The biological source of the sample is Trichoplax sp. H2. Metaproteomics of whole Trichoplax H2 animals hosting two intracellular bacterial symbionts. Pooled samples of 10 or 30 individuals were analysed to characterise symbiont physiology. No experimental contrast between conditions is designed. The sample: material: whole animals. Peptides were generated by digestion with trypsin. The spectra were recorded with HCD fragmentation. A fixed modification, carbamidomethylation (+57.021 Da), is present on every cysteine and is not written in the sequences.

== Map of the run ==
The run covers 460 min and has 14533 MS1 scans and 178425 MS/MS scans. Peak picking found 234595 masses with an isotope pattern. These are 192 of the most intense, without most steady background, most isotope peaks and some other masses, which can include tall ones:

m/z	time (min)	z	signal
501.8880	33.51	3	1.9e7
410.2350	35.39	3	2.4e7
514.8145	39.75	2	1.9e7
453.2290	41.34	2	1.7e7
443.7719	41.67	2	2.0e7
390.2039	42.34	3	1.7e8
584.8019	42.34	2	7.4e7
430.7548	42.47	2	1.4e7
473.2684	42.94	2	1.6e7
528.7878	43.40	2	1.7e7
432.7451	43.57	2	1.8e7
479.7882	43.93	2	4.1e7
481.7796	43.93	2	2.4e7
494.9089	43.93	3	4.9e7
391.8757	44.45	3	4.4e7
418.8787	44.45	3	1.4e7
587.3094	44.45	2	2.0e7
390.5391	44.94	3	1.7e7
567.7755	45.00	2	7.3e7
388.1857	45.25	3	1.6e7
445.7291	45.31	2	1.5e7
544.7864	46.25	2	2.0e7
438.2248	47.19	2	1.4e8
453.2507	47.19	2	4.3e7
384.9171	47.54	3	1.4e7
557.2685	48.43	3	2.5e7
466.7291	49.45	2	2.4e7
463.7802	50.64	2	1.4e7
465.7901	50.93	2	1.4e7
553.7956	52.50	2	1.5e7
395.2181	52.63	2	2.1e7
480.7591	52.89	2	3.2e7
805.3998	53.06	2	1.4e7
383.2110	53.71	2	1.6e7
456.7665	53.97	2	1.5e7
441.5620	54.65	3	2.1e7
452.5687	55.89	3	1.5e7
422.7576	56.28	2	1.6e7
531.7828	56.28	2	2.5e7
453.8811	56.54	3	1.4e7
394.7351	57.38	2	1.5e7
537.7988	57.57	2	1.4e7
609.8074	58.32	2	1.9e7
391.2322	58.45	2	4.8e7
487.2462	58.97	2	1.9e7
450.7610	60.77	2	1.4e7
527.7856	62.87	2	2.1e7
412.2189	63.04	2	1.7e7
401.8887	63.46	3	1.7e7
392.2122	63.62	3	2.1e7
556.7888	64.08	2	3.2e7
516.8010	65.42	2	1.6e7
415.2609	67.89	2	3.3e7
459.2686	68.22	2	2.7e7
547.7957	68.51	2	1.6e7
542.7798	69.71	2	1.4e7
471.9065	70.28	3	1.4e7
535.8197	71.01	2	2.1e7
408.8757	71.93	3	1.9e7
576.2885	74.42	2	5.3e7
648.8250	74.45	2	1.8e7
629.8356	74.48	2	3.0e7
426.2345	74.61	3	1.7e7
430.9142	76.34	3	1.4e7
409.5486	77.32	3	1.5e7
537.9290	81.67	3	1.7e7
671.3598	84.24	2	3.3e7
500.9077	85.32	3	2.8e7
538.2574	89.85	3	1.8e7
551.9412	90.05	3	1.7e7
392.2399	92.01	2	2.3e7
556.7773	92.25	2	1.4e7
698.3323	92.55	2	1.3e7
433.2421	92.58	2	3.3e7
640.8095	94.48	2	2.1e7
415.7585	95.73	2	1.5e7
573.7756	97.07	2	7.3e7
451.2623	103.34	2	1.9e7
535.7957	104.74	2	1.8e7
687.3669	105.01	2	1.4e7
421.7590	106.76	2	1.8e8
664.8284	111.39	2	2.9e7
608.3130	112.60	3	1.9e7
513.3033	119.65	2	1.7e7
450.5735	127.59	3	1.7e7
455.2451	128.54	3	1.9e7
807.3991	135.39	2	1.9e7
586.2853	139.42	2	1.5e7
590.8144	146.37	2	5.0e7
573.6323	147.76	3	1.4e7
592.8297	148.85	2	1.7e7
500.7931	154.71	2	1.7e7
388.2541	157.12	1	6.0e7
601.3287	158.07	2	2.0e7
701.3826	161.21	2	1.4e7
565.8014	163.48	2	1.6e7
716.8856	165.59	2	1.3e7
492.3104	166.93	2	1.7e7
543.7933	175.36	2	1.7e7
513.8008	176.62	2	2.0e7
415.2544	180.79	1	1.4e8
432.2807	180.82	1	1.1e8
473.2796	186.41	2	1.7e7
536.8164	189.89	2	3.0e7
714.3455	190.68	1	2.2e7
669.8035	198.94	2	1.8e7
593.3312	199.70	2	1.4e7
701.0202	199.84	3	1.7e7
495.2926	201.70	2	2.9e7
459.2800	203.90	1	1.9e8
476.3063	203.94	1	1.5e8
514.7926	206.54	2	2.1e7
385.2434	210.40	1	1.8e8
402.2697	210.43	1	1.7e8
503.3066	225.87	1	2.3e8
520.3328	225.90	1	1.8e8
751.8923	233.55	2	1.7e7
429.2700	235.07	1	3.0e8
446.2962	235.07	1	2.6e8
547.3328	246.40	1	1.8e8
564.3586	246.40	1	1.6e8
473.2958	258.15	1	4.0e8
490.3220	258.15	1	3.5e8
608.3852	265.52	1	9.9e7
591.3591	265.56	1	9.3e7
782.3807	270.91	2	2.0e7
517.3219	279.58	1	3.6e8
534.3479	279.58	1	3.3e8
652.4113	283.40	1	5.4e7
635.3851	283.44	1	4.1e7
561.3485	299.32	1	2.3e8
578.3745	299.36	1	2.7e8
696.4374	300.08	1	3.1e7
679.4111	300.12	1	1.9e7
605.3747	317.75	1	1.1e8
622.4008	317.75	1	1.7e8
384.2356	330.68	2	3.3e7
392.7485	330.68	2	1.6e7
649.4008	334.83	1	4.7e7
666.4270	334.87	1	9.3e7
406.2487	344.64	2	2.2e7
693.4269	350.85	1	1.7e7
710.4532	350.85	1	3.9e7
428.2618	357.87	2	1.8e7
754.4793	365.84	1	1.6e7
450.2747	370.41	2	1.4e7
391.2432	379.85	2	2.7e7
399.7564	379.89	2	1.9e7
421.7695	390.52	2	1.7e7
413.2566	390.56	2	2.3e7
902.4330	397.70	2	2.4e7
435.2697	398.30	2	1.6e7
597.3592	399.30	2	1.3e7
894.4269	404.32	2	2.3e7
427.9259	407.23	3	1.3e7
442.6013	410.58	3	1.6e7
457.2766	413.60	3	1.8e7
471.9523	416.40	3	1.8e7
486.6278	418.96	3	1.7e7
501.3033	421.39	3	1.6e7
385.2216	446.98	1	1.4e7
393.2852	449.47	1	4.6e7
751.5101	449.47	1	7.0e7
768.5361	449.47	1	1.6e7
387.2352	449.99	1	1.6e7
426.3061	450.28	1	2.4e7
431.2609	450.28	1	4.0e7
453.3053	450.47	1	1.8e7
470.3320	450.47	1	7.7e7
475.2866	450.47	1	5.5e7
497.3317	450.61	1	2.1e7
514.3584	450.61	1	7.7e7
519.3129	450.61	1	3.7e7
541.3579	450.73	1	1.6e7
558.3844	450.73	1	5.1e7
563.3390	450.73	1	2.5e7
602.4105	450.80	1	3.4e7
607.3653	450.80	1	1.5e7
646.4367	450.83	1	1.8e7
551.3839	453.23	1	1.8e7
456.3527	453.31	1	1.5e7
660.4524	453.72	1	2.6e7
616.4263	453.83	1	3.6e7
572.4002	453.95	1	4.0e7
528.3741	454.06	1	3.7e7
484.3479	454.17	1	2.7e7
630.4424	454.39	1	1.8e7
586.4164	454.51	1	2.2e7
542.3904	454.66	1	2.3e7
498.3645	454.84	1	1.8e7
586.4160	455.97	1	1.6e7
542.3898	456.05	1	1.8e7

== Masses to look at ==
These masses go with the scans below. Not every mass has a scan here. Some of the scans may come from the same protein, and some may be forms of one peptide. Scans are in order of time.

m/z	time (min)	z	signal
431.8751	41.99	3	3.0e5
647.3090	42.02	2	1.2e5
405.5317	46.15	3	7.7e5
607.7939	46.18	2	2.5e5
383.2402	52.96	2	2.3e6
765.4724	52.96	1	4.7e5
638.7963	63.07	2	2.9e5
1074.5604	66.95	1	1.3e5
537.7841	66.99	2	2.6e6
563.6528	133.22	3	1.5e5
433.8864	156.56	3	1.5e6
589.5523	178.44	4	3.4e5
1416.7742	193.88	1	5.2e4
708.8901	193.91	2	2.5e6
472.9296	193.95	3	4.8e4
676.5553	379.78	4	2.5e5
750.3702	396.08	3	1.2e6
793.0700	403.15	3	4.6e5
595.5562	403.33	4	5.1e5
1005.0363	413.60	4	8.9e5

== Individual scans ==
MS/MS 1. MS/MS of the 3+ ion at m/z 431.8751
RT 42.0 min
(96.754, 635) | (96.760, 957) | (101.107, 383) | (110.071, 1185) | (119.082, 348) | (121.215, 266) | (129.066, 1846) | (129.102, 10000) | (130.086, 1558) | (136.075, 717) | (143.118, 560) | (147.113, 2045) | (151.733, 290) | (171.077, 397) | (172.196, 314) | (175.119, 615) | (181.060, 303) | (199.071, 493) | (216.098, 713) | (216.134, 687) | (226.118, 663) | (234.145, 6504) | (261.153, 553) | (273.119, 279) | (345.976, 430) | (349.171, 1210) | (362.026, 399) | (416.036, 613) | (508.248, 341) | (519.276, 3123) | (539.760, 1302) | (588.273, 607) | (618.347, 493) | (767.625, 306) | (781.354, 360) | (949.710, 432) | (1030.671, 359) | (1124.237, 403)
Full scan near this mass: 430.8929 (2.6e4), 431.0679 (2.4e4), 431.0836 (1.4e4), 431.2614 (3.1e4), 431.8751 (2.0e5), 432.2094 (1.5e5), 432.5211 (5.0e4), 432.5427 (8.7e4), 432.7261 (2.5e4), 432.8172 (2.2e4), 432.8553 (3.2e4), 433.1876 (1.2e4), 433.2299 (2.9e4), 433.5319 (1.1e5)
Peaks accounted for:
101.107: K immonium
129.102: y1-H2O
130.086: y1-NH3
147.113: y1
199.071: b2-NH3
216.098: b2
216.134: y2-H2O
234.145: y2
273.119: b3
349.171: y3
519.276: y5
539.760: y10++
588.273: y11-NH3++
618.347: y6
Candidate sequences:
1) TNGCDKVGIDSK: 0.99
From: methenyltetrahydrofolate cyclohydrolase (TRIADDRAFT_50697, B3S4R1, Trichoplax adhaerens)

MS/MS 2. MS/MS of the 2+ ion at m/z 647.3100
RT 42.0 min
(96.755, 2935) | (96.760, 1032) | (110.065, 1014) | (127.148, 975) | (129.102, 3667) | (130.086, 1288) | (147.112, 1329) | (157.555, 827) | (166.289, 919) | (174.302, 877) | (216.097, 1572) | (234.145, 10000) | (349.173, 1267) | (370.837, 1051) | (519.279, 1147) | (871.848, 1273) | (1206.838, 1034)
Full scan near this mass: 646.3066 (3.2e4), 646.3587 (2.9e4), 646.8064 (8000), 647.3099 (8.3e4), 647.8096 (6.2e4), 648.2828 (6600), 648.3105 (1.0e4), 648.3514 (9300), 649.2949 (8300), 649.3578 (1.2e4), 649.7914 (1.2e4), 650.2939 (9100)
The same neutral mass as scan 1, in a different charge state and at about the same time. Shared peaks include that scan's b2, y1, y2, y3 and y5.
Peaks accounted for:
129.102: y1-H2O
130.086: y1-NH3
147.112: y1
216.097: b2
234.145: y2
349.173: y3
519.279: y5
Candidate sequences:
1) TNGCDKVGIDSK: 0.90
From: methenyltetrahydrofolate cyclohydrolase (TRIADDRAFT_50697, B3S4R1, Trichoplax adhaerens)

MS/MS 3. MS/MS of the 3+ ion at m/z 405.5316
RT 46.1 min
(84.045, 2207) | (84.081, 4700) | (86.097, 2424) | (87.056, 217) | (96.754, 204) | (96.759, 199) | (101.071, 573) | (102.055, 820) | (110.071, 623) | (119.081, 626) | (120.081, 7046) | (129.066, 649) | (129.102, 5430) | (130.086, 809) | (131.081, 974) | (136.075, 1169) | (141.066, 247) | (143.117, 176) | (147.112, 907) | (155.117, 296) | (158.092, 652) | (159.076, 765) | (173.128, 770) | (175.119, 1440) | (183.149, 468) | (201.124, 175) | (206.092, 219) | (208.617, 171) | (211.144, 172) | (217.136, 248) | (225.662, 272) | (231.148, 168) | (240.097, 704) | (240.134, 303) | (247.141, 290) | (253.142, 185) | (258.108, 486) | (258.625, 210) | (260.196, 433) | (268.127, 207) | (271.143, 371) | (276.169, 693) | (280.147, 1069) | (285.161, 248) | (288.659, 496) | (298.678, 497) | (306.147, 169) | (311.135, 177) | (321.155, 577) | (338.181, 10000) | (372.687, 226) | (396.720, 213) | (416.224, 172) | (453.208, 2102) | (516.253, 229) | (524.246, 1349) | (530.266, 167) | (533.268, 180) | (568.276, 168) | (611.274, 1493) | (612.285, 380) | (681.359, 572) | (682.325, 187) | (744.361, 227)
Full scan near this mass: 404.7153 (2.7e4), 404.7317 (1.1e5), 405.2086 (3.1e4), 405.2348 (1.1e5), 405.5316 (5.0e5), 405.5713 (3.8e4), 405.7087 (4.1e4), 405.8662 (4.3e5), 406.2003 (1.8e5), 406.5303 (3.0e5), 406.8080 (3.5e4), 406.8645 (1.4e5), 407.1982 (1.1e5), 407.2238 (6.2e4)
Peaks accounted for:
84.045: E-H2O immonium
84.081: K-NH3 immonium
101.071: Q immonium
102.055: E immonium
120.081: F immonium
131.081: int AS-CO
136.075: Y immonium
141.066: int AS-H2O
158.092: y1-NH3
159.076: int AS
175.119: y1
240.097: int EQ-H2O
258.108: int EQ
258.625: b4-NH3++
276.169: b2
306.147: y5++
321.155: y2-NH3
338.181: y2
372.687: b7-H2O++
453.208: y3
524.246: y4
533.268: b4
611.274: y5
744.361: b7-H2O
Candidate sequences:
1) FKEQASADYR: 0.99
From: Death domain-containing protein (TRIADDRAFT_60665, B3S917, Trichoplax adhaerens)

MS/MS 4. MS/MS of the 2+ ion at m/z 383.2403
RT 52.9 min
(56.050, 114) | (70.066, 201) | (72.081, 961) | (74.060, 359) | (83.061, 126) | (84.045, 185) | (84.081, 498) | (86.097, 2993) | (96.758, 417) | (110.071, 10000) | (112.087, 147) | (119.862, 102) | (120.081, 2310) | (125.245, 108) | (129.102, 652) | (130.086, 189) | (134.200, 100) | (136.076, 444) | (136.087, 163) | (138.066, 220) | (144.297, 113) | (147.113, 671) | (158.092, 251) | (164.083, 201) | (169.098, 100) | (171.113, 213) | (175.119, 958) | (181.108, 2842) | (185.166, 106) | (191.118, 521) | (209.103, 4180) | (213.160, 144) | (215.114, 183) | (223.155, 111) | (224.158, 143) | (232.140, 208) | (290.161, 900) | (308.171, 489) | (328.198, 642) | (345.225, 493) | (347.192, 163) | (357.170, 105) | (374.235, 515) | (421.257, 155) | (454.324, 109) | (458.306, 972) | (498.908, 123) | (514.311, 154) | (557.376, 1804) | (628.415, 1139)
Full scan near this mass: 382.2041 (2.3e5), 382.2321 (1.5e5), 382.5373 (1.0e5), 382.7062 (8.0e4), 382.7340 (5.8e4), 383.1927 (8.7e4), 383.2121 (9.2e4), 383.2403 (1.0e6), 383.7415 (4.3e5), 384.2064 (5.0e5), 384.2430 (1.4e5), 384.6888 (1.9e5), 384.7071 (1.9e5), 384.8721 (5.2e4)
Peaks accounted for:
72.081: V immonium
86.097: L/I immonium
110.071: H immonium
112.087: R-NH3 immonium
158.092: y1-NH3
171.113: int AV
175.119: y1
181.108: a2
185.166: int VI-CO
209.103: b2
213.160: int VI
215.114: y2-NH3
232.140: y2
290.161: b3-H2O
308.171: b3
328.198: y3-NH3
345.225: y3
374.235: precursor-H2O++
421.257: b4
458.306: y4
557.376: y5
628.415: y6
Candidate sequences:
1) HAVILGR: 0.99
From: methenyltetrahydrofolate cyclohydrolase (TRIADDRAFT_50697, B3S4R1, Trichoplax adhaerens)

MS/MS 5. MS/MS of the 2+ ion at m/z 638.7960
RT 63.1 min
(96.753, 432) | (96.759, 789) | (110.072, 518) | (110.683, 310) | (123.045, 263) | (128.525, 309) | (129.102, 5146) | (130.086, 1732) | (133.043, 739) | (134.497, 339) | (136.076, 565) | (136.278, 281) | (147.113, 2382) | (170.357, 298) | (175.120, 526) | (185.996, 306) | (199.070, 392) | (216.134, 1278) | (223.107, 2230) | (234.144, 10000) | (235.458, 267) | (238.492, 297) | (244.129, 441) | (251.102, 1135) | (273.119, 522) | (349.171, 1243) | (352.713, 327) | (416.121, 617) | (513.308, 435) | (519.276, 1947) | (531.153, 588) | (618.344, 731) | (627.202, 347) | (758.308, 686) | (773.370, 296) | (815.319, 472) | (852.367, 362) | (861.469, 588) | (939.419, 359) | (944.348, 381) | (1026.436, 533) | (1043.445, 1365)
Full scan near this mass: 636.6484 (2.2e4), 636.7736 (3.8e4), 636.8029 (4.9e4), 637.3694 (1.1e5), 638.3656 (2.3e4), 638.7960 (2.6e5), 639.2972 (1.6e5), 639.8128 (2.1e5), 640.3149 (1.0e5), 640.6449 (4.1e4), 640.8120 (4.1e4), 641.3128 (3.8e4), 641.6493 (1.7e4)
Compared with scan 1, the neutral mass is about 17.03 Da lighter. The peaks in common include that scan's y1, y2, y3, y5 and y6. Shifted by that mass: scan 1's b2 to 199.070.
Peaks accounted for:
129.102: y1-H2O
130.086: y1-NH3
133.043: C(cam) immonium
147.113: y1
199.070: b2
216.134: y2-H2O
234.144: y2
244.129: int DK
349.171: y3
416.121: b4
519.276: y5
531.153: b5
618.344: y6
758.308: b7
861.469: y8
1043.445: b10
Candidate sequences:
1) TN[Ammonia-loss]GCDKVGIDSK: 0.75
2) something unlisted: 0.25
From: methenyltetrahydrofolate cyclohydrolase (TRIADDRAFT_50697, B3S4R1, Trichoplax adhaerens), if the peptide is right

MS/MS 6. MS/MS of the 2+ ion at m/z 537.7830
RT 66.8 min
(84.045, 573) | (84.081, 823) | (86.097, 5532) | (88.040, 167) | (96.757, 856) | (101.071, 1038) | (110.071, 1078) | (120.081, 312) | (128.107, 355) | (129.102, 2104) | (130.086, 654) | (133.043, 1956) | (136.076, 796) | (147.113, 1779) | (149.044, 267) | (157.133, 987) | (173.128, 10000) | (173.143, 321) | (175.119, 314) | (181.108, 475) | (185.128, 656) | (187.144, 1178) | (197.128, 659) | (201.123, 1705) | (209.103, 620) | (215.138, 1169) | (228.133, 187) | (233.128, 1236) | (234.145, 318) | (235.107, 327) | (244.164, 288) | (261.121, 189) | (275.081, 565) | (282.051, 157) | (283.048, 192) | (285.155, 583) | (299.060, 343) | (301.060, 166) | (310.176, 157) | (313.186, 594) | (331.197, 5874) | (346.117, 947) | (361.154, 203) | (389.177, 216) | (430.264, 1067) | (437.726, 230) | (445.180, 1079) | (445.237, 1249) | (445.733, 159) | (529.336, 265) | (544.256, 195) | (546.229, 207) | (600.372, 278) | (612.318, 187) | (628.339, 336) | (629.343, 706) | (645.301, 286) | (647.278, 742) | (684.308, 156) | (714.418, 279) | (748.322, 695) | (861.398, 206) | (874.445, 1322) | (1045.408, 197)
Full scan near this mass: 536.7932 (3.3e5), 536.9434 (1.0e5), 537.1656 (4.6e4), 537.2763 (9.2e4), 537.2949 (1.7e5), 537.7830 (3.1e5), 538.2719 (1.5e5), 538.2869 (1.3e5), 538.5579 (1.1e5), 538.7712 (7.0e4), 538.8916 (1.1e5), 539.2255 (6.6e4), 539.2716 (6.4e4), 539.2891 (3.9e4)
Peaks accounted for:
84.081: K-NH3 immonium
129.102: y1-H2O
130.086: y1-NH3
133.043: C(cam) immonium
147.113: y1
173.128: a2
197.128: int VP
201.123: b2
234.145: y2
275.081: int CN
285.155: int NAV
313.186: y3-H2O
331.197: y3
346.117: int CNA
361.154: b3
430.264: y4
437.726: y8++
529.336: y5
546.229: b5
600.372: y6
645.301: b6
714.418: y7
874.445: y8
Candidate sequences:
1) TVCNAVVPSK: 0.99
From: methenyltetrahydrofolate cyclohydrolase (TRIADDRAFT_50697, B3S4R1, Trichoplax adhaerens)

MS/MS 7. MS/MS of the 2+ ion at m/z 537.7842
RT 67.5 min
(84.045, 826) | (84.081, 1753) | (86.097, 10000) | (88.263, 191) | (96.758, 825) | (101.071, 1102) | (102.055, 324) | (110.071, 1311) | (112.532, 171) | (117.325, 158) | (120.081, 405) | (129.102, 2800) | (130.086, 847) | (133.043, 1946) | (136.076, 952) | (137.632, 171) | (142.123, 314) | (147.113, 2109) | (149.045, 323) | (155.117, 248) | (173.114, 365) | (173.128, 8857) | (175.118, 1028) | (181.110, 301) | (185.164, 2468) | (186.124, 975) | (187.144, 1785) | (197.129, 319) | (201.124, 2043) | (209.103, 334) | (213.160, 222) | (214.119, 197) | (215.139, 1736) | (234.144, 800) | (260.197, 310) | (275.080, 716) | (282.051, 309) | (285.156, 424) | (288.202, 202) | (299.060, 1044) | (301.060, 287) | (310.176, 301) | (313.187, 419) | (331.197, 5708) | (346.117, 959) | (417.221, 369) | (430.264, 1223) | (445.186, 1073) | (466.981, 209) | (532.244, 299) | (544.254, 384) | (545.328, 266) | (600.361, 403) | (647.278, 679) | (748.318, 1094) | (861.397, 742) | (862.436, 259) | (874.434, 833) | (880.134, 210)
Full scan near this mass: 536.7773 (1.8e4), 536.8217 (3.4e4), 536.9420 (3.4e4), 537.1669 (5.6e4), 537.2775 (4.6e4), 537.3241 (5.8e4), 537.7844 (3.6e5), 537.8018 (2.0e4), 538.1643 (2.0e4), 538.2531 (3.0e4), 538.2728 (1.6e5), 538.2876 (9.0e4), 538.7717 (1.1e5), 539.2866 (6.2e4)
Same precursor as scan 6. Shared peaks include that scan's b2, y1, y2, y3, y4, y6 and y8.
Peaks accounted for:
84.081: K-NH3 immonium
129.102: y1-H2O
130.086: y1-NH3
133.043: C(cam) immonium
147.113: y1
173.128: a2
201.124: b2
234.144: y2
285.156: int NAV
313.187: y3-H2O
331.197: y3
346.117: int CNA
430.264: y4
445.186: int VCNA
600.361: y6
874.434: y8
Candidate sequences:
1) TVCNAVVPSK: 0.99
From: methenyltetrahydrofolate cyclohydrolase (TRIADDRAFT_50697, B3S4R1, Trichoplax adhaerens)

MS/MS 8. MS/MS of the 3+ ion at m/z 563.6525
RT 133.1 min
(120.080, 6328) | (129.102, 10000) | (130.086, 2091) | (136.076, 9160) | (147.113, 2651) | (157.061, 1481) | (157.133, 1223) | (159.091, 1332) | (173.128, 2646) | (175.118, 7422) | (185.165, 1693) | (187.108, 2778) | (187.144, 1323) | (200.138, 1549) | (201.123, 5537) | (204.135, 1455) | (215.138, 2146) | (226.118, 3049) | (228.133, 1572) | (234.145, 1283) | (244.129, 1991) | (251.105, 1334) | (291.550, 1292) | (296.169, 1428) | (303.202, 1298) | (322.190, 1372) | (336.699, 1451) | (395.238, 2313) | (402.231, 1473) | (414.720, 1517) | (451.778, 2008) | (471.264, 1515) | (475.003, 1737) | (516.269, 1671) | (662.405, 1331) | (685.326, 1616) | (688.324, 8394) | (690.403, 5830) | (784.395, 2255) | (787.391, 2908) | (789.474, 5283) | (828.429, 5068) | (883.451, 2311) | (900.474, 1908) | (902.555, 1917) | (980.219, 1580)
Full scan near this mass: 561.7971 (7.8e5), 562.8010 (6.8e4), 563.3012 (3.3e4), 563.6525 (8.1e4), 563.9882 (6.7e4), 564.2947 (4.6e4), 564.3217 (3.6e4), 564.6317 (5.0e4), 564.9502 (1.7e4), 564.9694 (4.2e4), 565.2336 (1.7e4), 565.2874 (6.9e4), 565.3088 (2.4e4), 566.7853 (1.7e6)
Peaks accounted for:
129.102: y1-H2O
130.086: y1-NH3
147.113: y1
187.108: b3-H2O++
234.145: y2
296.169: b5++
336.699: b6-H2O++
395.238: b7++
402.231: y4
451.778: b8++
516.269: y5
662.405: a6
688.324: y7
690.403: b6
787.391: y8
789.474: b7
883.451: y9-NH3
900.474: y9
902.555: b8
Candidate sequences:
1) RPHLSVVLVGDNPASK: 0.99
From: methenyltetrahydrofolate cyclohydrolase (TRIADDRAFT_50697, B3S4R1, Trichoplax adhaerens)

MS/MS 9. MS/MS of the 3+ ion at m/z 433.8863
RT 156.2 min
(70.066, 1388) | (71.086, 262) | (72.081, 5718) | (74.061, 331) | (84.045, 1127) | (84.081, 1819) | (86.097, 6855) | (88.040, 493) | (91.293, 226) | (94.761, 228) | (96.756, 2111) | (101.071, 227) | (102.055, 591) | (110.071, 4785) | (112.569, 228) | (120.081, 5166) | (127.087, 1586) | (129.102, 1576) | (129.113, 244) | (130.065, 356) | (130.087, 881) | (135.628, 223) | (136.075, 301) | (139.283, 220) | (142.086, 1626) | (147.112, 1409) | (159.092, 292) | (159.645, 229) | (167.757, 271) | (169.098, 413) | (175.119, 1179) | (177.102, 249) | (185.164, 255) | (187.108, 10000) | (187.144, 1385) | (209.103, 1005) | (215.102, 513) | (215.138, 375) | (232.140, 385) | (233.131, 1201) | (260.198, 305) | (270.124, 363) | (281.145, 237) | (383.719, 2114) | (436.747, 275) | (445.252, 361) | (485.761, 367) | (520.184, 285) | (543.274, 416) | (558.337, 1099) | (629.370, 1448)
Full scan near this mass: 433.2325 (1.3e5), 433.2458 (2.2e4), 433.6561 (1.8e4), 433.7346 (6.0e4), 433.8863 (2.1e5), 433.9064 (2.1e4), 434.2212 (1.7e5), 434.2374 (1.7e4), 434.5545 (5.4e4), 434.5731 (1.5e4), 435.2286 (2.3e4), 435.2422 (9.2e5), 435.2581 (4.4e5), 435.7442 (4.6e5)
Peaks accounted for:
72.081: V immonium
86.097: L/I immonium
88.040: a1
110.071: H immonium
120.081: F immonium
129.113: R immonium
175.119: y1
187.108: a2
209.103: int HA
215.102: b2
232.140: y2
383.719: y7++
445.252: y4
485.761: y9++
543.274: y10++
558.337: y5
629.370: y6
Candidate sequences:
1) DVDGFHALNVGR: 0.99
From: methenyltetrahydrofolate cyclohydrolase (TRIADDRAFT_50697, B3S4R1, Trichoplax adhaerens)

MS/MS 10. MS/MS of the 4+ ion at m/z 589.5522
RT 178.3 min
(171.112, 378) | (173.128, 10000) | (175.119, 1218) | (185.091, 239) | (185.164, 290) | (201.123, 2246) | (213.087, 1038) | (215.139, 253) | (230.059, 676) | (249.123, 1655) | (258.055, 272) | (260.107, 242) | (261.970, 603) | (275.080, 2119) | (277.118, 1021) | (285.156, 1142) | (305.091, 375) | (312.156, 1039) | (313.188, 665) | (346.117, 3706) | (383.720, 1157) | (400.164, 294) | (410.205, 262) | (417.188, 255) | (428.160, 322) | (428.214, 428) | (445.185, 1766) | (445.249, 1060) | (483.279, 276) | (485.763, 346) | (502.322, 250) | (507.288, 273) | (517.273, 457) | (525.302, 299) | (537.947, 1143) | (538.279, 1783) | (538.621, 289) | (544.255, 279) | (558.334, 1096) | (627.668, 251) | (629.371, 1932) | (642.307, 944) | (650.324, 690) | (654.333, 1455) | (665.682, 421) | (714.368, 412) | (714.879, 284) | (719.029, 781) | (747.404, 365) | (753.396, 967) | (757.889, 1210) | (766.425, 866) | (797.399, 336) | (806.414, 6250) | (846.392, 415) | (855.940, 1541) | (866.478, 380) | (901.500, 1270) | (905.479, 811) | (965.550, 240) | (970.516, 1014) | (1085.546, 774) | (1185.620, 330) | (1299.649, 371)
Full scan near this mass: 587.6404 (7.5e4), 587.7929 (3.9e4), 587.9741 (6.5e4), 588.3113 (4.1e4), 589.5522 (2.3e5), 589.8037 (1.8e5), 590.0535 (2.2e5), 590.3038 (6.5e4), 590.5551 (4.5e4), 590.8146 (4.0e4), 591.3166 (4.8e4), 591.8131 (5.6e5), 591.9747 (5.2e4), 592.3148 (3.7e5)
Against scan 9, this peptide measures about 1055.54 Da heavier. Recurring here: scan 9's y1, y4, y5, y6, y7++ and y9++.
Peaks accounted for:
171.112: int AV
173.128: a2
175.119: y1
185.091: int PS
201.123: b2
260.107: int VC
275.080: int CN
285.156: int NAV
313.188: int PSK
346.117: int CNA
383.720: y7++
428.214: int PSKD
445.185: int VCNA
445.249: y4
485.763: y9++
537.947: y15+++
538.279: y15+++ isotope
558.334: y5
627.668: y18+++
629.371: y6
642.307: int PSKDVD
650.324: y12++
665.682: y19+++
714.368: y13++
719.029: y20+++
757.889: y14++
766.425: y7
797.399: y15-H2O++
806.414: y15++
855.940: y16++
905.479: y17++
970.516: y9
1085.546: y10
1299.649: y12
Candidate sequences:
1) TVCNAVVPSKDVDGFHALNVGR: 0.99
From: methenyltetrahydrofolate cyclohydrolase (TRIADDRAFT_50697, B3S4R1, Trichoplax adhaerens)

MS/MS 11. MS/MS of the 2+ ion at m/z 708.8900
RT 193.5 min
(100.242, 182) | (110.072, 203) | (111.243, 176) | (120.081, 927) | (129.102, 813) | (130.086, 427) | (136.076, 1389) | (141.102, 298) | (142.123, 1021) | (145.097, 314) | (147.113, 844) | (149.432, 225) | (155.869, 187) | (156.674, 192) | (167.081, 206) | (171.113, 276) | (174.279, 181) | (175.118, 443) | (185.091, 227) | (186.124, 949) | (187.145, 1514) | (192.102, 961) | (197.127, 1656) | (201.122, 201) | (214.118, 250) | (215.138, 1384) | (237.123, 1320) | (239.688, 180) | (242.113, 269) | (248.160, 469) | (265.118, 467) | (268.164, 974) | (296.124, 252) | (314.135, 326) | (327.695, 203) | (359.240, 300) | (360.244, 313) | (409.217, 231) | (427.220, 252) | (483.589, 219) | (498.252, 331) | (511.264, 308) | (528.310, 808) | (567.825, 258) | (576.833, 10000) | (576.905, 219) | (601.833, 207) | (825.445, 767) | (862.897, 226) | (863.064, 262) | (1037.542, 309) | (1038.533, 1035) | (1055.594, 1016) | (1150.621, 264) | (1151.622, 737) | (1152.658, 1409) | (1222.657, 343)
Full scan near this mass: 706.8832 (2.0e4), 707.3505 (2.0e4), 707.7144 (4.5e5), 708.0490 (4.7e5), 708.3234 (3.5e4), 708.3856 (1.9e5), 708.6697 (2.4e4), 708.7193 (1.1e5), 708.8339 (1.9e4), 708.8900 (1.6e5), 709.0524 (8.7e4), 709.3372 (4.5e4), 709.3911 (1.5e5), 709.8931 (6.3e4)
Peaks accounted for:
129.102: y1-H2O
130.086: y1-NH3
136.076: Y immonium
147.113: y1
237.123: a2
248.160: y2
265.118: b2
528.310: y9++
567.825: y10-H2O++
576.833: y10++
1152.658: y10
Candidate sequences:
1) YTPPEQLLINTK: 0.90
From: methenyltetrahydrofolate cyclohydrolase (TRIADDRAFT_50697, B3S4R1, Trichoplax adhaerens)

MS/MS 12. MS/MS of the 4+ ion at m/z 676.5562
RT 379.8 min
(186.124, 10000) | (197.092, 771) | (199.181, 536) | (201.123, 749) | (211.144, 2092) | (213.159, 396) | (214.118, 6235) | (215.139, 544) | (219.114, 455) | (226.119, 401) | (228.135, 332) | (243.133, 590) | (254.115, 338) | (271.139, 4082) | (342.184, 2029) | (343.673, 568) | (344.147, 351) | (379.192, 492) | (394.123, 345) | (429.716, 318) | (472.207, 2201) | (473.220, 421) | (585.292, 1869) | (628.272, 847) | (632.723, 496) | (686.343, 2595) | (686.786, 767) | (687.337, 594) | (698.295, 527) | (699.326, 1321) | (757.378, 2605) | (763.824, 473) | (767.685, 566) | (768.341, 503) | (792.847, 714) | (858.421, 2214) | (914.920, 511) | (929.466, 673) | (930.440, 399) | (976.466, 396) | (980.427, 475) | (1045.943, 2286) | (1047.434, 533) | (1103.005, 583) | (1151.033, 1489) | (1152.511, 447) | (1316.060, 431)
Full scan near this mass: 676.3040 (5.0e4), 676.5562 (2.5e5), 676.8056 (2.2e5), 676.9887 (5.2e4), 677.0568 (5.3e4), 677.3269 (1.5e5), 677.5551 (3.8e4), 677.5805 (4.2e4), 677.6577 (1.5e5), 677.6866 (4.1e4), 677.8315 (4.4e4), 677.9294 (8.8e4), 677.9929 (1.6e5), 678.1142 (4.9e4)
Peaks accounted for:
186.124: a2
197.092: b2-NH3
211.144: int PI
214.118: b2
215.139: int TI
254.115: b3-NH3
271.139: b3
342.184: int MPI
343.673: y5++
379.192: y6++
429.716: y7++
472.207: y3
585.292: y4
686.343: y5
757.378: y6
767.685: y21+++
792.847: y15++
858.421: y7
914.920: y17++
929.466: y8
980.427: y18++
1045.943: y19++
1151.033: y21++
Candidate sequences:
1) NVGMPIMMMLHSDGSGDATATICHR via the M+1 peak: 0.99
From: methenyltetrahydrofolate cyclohydrolase (TRIADDRAFT_50697, B3S4R1, Trichoplax adhaerens)

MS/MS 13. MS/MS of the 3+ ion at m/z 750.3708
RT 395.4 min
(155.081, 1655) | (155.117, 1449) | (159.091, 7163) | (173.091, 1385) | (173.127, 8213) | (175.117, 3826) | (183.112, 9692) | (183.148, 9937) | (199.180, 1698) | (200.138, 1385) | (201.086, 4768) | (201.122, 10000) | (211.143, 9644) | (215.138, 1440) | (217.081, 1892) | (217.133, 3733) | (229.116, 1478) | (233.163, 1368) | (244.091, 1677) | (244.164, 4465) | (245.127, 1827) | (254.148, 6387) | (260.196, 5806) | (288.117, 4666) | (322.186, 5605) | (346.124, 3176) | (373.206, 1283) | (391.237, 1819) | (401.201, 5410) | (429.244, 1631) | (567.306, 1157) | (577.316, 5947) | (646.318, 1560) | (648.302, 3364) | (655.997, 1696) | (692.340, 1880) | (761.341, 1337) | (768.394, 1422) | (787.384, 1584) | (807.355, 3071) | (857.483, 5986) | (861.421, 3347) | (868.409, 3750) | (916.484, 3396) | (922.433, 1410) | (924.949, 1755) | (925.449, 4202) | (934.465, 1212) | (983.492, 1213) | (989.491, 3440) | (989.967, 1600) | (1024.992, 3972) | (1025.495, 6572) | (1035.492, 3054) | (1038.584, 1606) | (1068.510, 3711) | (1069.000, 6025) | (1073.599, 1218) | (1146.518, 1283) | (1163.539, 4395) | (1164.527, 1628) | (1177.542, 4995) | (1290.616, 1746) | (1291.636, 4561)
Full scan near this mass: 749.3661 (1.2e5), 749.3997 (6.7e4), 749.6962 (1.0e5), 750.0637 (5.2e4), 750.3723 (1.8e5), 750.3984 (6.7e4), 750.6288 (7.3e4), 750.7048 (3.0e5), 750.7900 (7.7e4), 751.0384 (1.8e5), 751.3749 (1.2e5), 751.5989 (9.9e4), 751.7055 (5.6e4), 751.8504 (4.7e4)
Peaks accounted for:
159.091: W immonium
173.091: int AE-CO
173.127: a2
183.112: b2-H2O
201.086: int AE
201.122: b2
217.081: int SE
229.116: int EV
244.164: a3
254.148: b3-H2O
260.196: y2
288.117: int SAE
346.124: int SEE
373.206: a4
391.237: y3
401.201: b4
577.316: y4
646.318: y10++
692.340: y5
807.355: y6
868.409: y14++
924.949: y15++
989.491: y16++
1024.992: y17++
1025.495: y17++ isotope
1035.492: y8
1068.510: y18++
1146.518: y9-NH3
1163.539: y9
1291.636: y10
Candidate sequences:
1) LSAEISEEVKQEVDDWMLK: 0.99
From: methenyltetrahydrofolate cyclohydrolase (TRIADDRAFT_50697, B3S4R1, Trichoplax adhaerens)

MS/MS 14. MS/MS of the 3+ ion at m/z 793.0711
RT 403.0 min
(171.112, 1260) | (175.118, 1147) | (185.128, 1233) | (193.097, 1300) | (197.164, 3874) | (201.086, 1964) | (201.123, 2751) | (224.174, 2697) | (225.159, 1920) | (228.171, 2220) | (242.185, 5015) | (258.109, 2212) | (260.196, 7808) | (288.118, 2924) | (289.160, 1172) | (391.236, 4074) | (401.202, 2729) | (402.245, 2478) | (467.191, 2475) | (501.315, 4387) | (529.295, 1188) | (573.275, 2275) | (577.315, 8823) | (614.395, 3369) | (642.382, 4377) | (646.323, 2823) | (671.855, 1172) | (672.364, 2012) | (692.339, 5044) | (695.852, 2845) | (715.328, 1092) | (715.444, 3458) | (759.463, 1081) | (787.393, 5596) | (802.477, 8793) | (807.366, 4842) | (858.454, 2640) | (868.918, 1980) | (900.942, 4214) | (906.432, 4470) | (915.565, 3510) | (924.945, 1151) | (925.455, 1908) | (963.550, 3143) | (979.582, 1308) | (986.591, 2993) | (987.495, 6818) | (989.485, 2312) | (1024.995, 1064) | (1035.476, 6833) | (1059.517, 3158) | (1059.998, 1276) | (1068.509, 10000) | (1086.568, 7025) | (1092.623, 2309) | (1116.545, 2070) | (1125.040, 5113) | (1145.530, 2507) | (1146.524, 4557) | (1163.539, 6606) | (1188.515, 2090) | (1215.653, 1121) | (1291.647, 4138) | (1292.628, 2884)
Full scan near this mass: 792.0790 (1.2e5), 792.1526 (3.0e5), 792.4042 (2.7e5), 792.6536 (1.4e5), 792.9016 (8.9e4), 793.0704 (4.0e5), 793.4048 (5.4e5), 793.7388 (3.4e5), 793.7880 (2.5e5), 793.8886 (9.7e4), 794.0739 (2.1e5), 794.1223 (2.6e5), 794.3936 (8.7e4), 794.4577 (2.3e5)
Against scan 13, this peptide measures about 128.10 Da heavier. The peaks in common include that scan's y8, y9, y10, y10++, y15++, y16++, y17++ and y18++. Shifted by that mass: scan 13's b4 to 529.295 (b5 here).
Peaks accounted for:
201.086: int AE
201.123: int LS
224.174: b2-H2O
225.159: b2-NH3
228.171: int VK
242.185: b2
258.109: int QE
260.196: y2
288.118: int SAE
289.160: y4++
391.236: y3
401.202: int LSAE
529.295: b5
577.315: y4
642.382: b6
646.323: y10++
671.855: b12++
692.339: y5
695.852: y11++
787.393: precursor-NH3+++
807.366: y6
858.454: b8
900.942: b16++
906.432: y7
924.945: y15++
925.455: y15++ isotope
987.495: b9
989.485: y16++
1024.995: y17++
1035.476: y8
1059.517: b18++
1059.998: y18-NH3++
1068.509: y18++
1086.568: b10
1116.545: y19-NH3++
1125.040: y19++
1145.530: y9-H2O
1146.524: y9-NH3
1163.539: y9
1291.647: y10
Candidate sequences:
1) KLSAEISEEVKQEVDDWMLK: 0.99
From: methenyltetrahydrofolate cyclohydrolase (TRIADDRAFT_50697, B3S4R1, Trichoplax adhaerens)
Probable second peptide in the scan: KPLVIIAEDIDGEALSTLVLNR (3+), giving y1 175.118, y3 402.245, y4 501.315, y5 614.395, y6 715.444, y7 802.477, y8 915.565, b9 979.582, y9 986.591

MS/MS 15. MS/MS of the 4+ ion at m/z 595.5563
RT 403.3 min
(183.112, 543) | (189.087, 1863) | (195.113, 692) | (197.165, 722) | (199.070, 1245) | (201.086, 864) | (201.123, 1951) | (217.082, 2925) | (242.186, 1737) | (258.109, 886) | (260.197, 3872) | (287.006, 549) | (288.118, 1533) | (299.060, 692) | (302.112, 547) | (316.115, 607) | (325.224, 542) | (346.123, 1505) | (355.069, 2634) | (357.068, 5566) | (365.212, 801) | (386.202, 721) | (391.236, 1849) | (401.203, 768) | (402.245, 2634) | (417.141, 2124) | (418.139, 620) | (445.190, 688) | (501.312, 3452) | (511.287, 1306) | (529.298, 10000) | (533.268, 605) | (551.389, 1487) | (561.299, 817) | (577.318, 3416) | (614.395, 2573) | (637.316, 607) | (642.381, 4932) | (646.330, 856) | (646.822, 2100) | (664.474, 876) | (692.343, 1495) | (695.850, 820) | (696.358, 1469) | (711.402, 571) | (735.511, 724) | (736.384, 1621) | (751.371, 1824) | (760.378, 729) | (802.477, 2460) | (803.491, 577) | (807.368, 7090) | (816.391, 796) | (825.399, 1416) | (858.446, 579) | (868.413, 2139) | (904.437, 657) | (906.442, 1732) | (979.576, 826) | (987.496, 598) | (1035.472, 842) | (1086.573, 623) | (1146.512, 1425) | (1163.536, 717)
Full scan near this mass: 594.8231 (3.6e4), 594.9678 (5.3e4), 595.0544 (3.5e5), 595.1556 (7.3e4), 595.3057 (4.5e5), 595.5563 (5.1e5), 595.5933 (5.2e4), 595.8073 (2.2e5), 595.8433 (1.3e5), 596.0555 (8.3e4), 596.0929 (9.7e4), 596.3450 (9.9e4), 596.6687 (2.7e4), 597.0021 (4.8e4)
Peaks accounted for:
183.112: int LS-H2O
189.087: int SE-CO
199.070: int SE-H2O
201.086: int AE
201.123: int LS
217.082: int SE
242.186: b2
258.109: int QE
260.197: y2
288.118: int SAE
302.112: int DW
346.123: int SEE
365.212: b7++
386.202: int KQE
391.236: y3
401.203: int LSAE
417.141: int DDW
445.190: int SEEV
511.287: b5-H2O
529.298: b5
577.318: y4
637.316: y10-H2O++
642.381: b6
646.330: y10++
692.343: y5
695.850: y11++
696.358: y11++ isotope
711.402: b7-H2O
736.384: b13++
751.371: y12-H2O++
760.378: y12++
807.368: y6
816.391: y13-NH3++
858.446: b8
868.413: y14++
906.442: y7
987.496: b9
1035.472: y8
1086.573: b10
1146.512: y9-NH3
1163.536: y9
Candidate sequences:
1) KLSAEISEEVKQEVDDWMLK via the M+2 peak: 0.99
From: methenyltetrahydrofolate cyclohydrolase (TRIADDRAFT_50697, B3S4R1, Trichoplax adhaerens)

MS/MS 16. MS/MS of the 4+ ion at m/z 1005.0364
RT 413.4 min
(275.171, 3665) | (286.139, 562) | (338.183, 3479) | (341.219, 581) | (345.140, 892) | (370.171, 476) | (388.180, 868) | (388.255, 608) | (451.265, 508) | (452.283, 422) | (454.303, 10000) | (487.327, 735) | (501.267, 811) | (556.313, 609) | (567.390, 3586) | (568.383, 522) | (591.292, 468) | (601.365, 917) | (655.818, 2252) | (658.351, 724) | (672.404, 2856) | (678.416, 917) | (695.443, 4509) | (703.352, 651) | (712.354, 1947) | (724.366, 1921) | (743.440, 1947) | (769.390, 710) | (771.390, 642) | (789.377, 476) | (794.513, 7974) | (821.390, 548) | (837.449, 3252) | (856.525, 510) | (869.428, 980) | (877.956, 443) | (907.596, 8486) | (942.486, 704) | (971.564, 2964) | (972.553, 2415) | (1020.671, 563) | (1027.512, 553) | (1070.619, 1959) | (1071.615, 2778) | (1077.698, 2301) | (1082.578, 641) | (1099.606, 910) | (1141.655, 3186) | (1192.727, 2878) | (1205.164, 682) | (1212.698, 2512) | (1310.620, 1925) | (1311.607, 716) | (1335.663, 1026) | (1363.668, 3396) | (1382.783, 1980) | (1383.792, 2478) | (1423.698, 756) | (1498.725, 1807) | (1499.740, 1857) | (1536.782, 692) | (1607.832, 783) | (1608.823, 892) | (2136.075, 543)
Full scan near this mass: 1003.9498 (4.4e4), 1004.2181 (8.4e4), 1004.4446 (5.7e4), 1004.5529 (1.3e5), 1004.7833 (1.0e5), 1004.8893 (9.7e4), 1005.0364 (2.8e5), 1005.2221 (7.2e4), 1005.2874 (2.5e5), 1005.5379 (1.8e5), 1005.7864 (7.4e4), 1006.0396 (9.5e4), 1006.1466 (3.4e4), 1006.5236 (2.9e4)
Peaks accounted for:
286.139: int DGI
338.183: b3
341.219: int LVQ
345.140: int TQD
451.265: b4
452.283: int QLPL
454.303: y4
567.390: y5
591.292: b11++
655.818: b12++
678.416: y6-NH3
695.443: y6
703.352: b13-H2O++
712.354: b13++
724.366: b7
794.513: y7
837.449: b8
869.428: b16-NH3++
877.956: b16++
907.596: y8
1020.671: y9
1077.698: y10
1192.727: y11
1205.164: y22++
1310.620: b12
1423.698: b13
1498.725: b28++
1536.782: b14
1607.832: b15
1608.823: b15 isotope
Candidate sequences:
1) THVLSDAITQDELLAFVDNLNKDDGVDGILVQLPLPK via the M+1 peak: 0.90
2) THVLSDAITQDELLAFVDNLN[Deamidated]KDDGVDGILVQLPLPK: 0.05
Deamidation and a 13C precursor both add about 1 Da.
From: methenyltetrahydrofolate cyclohydrolase (TRIADDRAFT_50697, B3S4R1, Trichoplax adhaerens)

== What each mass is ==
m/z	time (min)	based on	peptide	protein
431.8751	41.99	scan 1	TNGCDKVGIDSK	methenyltetrahydrofolate cyclohydrolase (B3S4R1)
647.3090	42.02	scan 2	TNGCDKVGIDSK	methenyltetrahydrofolate cyclohydrolase (B3S4R1)
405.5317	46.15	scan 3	FKEQASADYR	Death domain-containing protein (B3S917)
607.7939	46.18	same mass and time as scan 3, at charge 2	FKEQASADYR	Death domain-containing protein (B3S917)
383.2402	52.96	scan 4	HAVILGR	methenyltetrahydrofolate cyclohydrolase (B3S4R1)
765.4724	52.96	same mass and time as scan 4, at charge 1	HAVILGR	methenyltetrahydrofolate cyclohydrolase (B3S4R1)
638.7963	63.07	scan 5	TN[Ammonia-loss]GCDKVGIDSK (uncertain)	methenyltetrahydrofolate cyclohydrolase (B3S4R1), if the peptide is right
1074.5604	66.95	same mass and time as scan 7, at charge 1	TVCNAVVPSK	methenyltetrahydrofolate cyclohydrolase (B3S4R1)
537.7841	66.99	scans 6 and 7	TVCNAVVPSK	methenyltetrahydrofolate cyclohydrolase (B3S4R1)
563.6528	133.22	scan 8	RPHLSVVLVGDNPASK	methenyltetrahydrofolate cyclohydrolase (B3S4R1)
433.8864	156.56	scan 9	DVDGFHALNVGR	methenyltetrahydrofolate cyclohydrolase (B3S4R1)
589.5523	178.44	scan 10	TVCNAVVPSKDVDGFHALNVGR	methenyltetrahydrofolate cyclohydrolase (B3S4R1)
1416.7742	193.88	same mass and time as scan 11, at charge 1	YTPPEQLLINTK	methenyltetrahydrofolate cyclohydrolase (B3S4R1)
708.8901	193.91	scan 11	YTPPEQLLINTK	methenyltetrahydrofolate cyclohydrolase (B3S4R1)
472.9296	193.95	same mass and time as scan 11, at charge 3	YTPPEQLLINTK	methenyltetrahydrofolate cyclohydrolase (B3S4R1)
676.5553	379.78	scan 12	NVGMPIMMMLHSDGSGDATATICHR via the M+1 peak	methenyltetrahydrofolate cyclohydrolase (B3S4R1)
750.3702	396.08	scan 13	LSAEISEEVKQEVDDWMLK	methenyltetrahydrofolate cyclohydrolase (B3S4R1)
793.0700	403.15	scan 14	KLSAEISEEVKQEVDDWMLK	methenyltetrahydrofolate cyclohydrolase (B3S4R1)
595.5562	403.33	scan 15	KLSAEISEEVKQEVDDWMLK via the M+2 peak	methenyltetrahydrofolate cyclohydrolase (B3S4R1)
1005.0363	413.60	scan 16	THVLSDAITQDELLAFVDNLNKDDGVDGILVQLPLPK via the M+1 peak	methenyltetrahydrofolate cyclohydrolase (B3S4R1)

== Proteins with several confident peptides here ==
- Scans 1, 2, 4, 6, 7, 8, 9, 10, 11, 12, 13, 14, 15 and 16: 11 peptides of methenyltetrahydrofolate cyclohydrolase (TRIADDRAFT_50697, B3S4R1, Trichoplax adhaerens). These scans cover residues 22-41, 45-60, 67-115, 121-142, 173-179 and 182-218 of its 306 residues. Scan 5 may belong here too.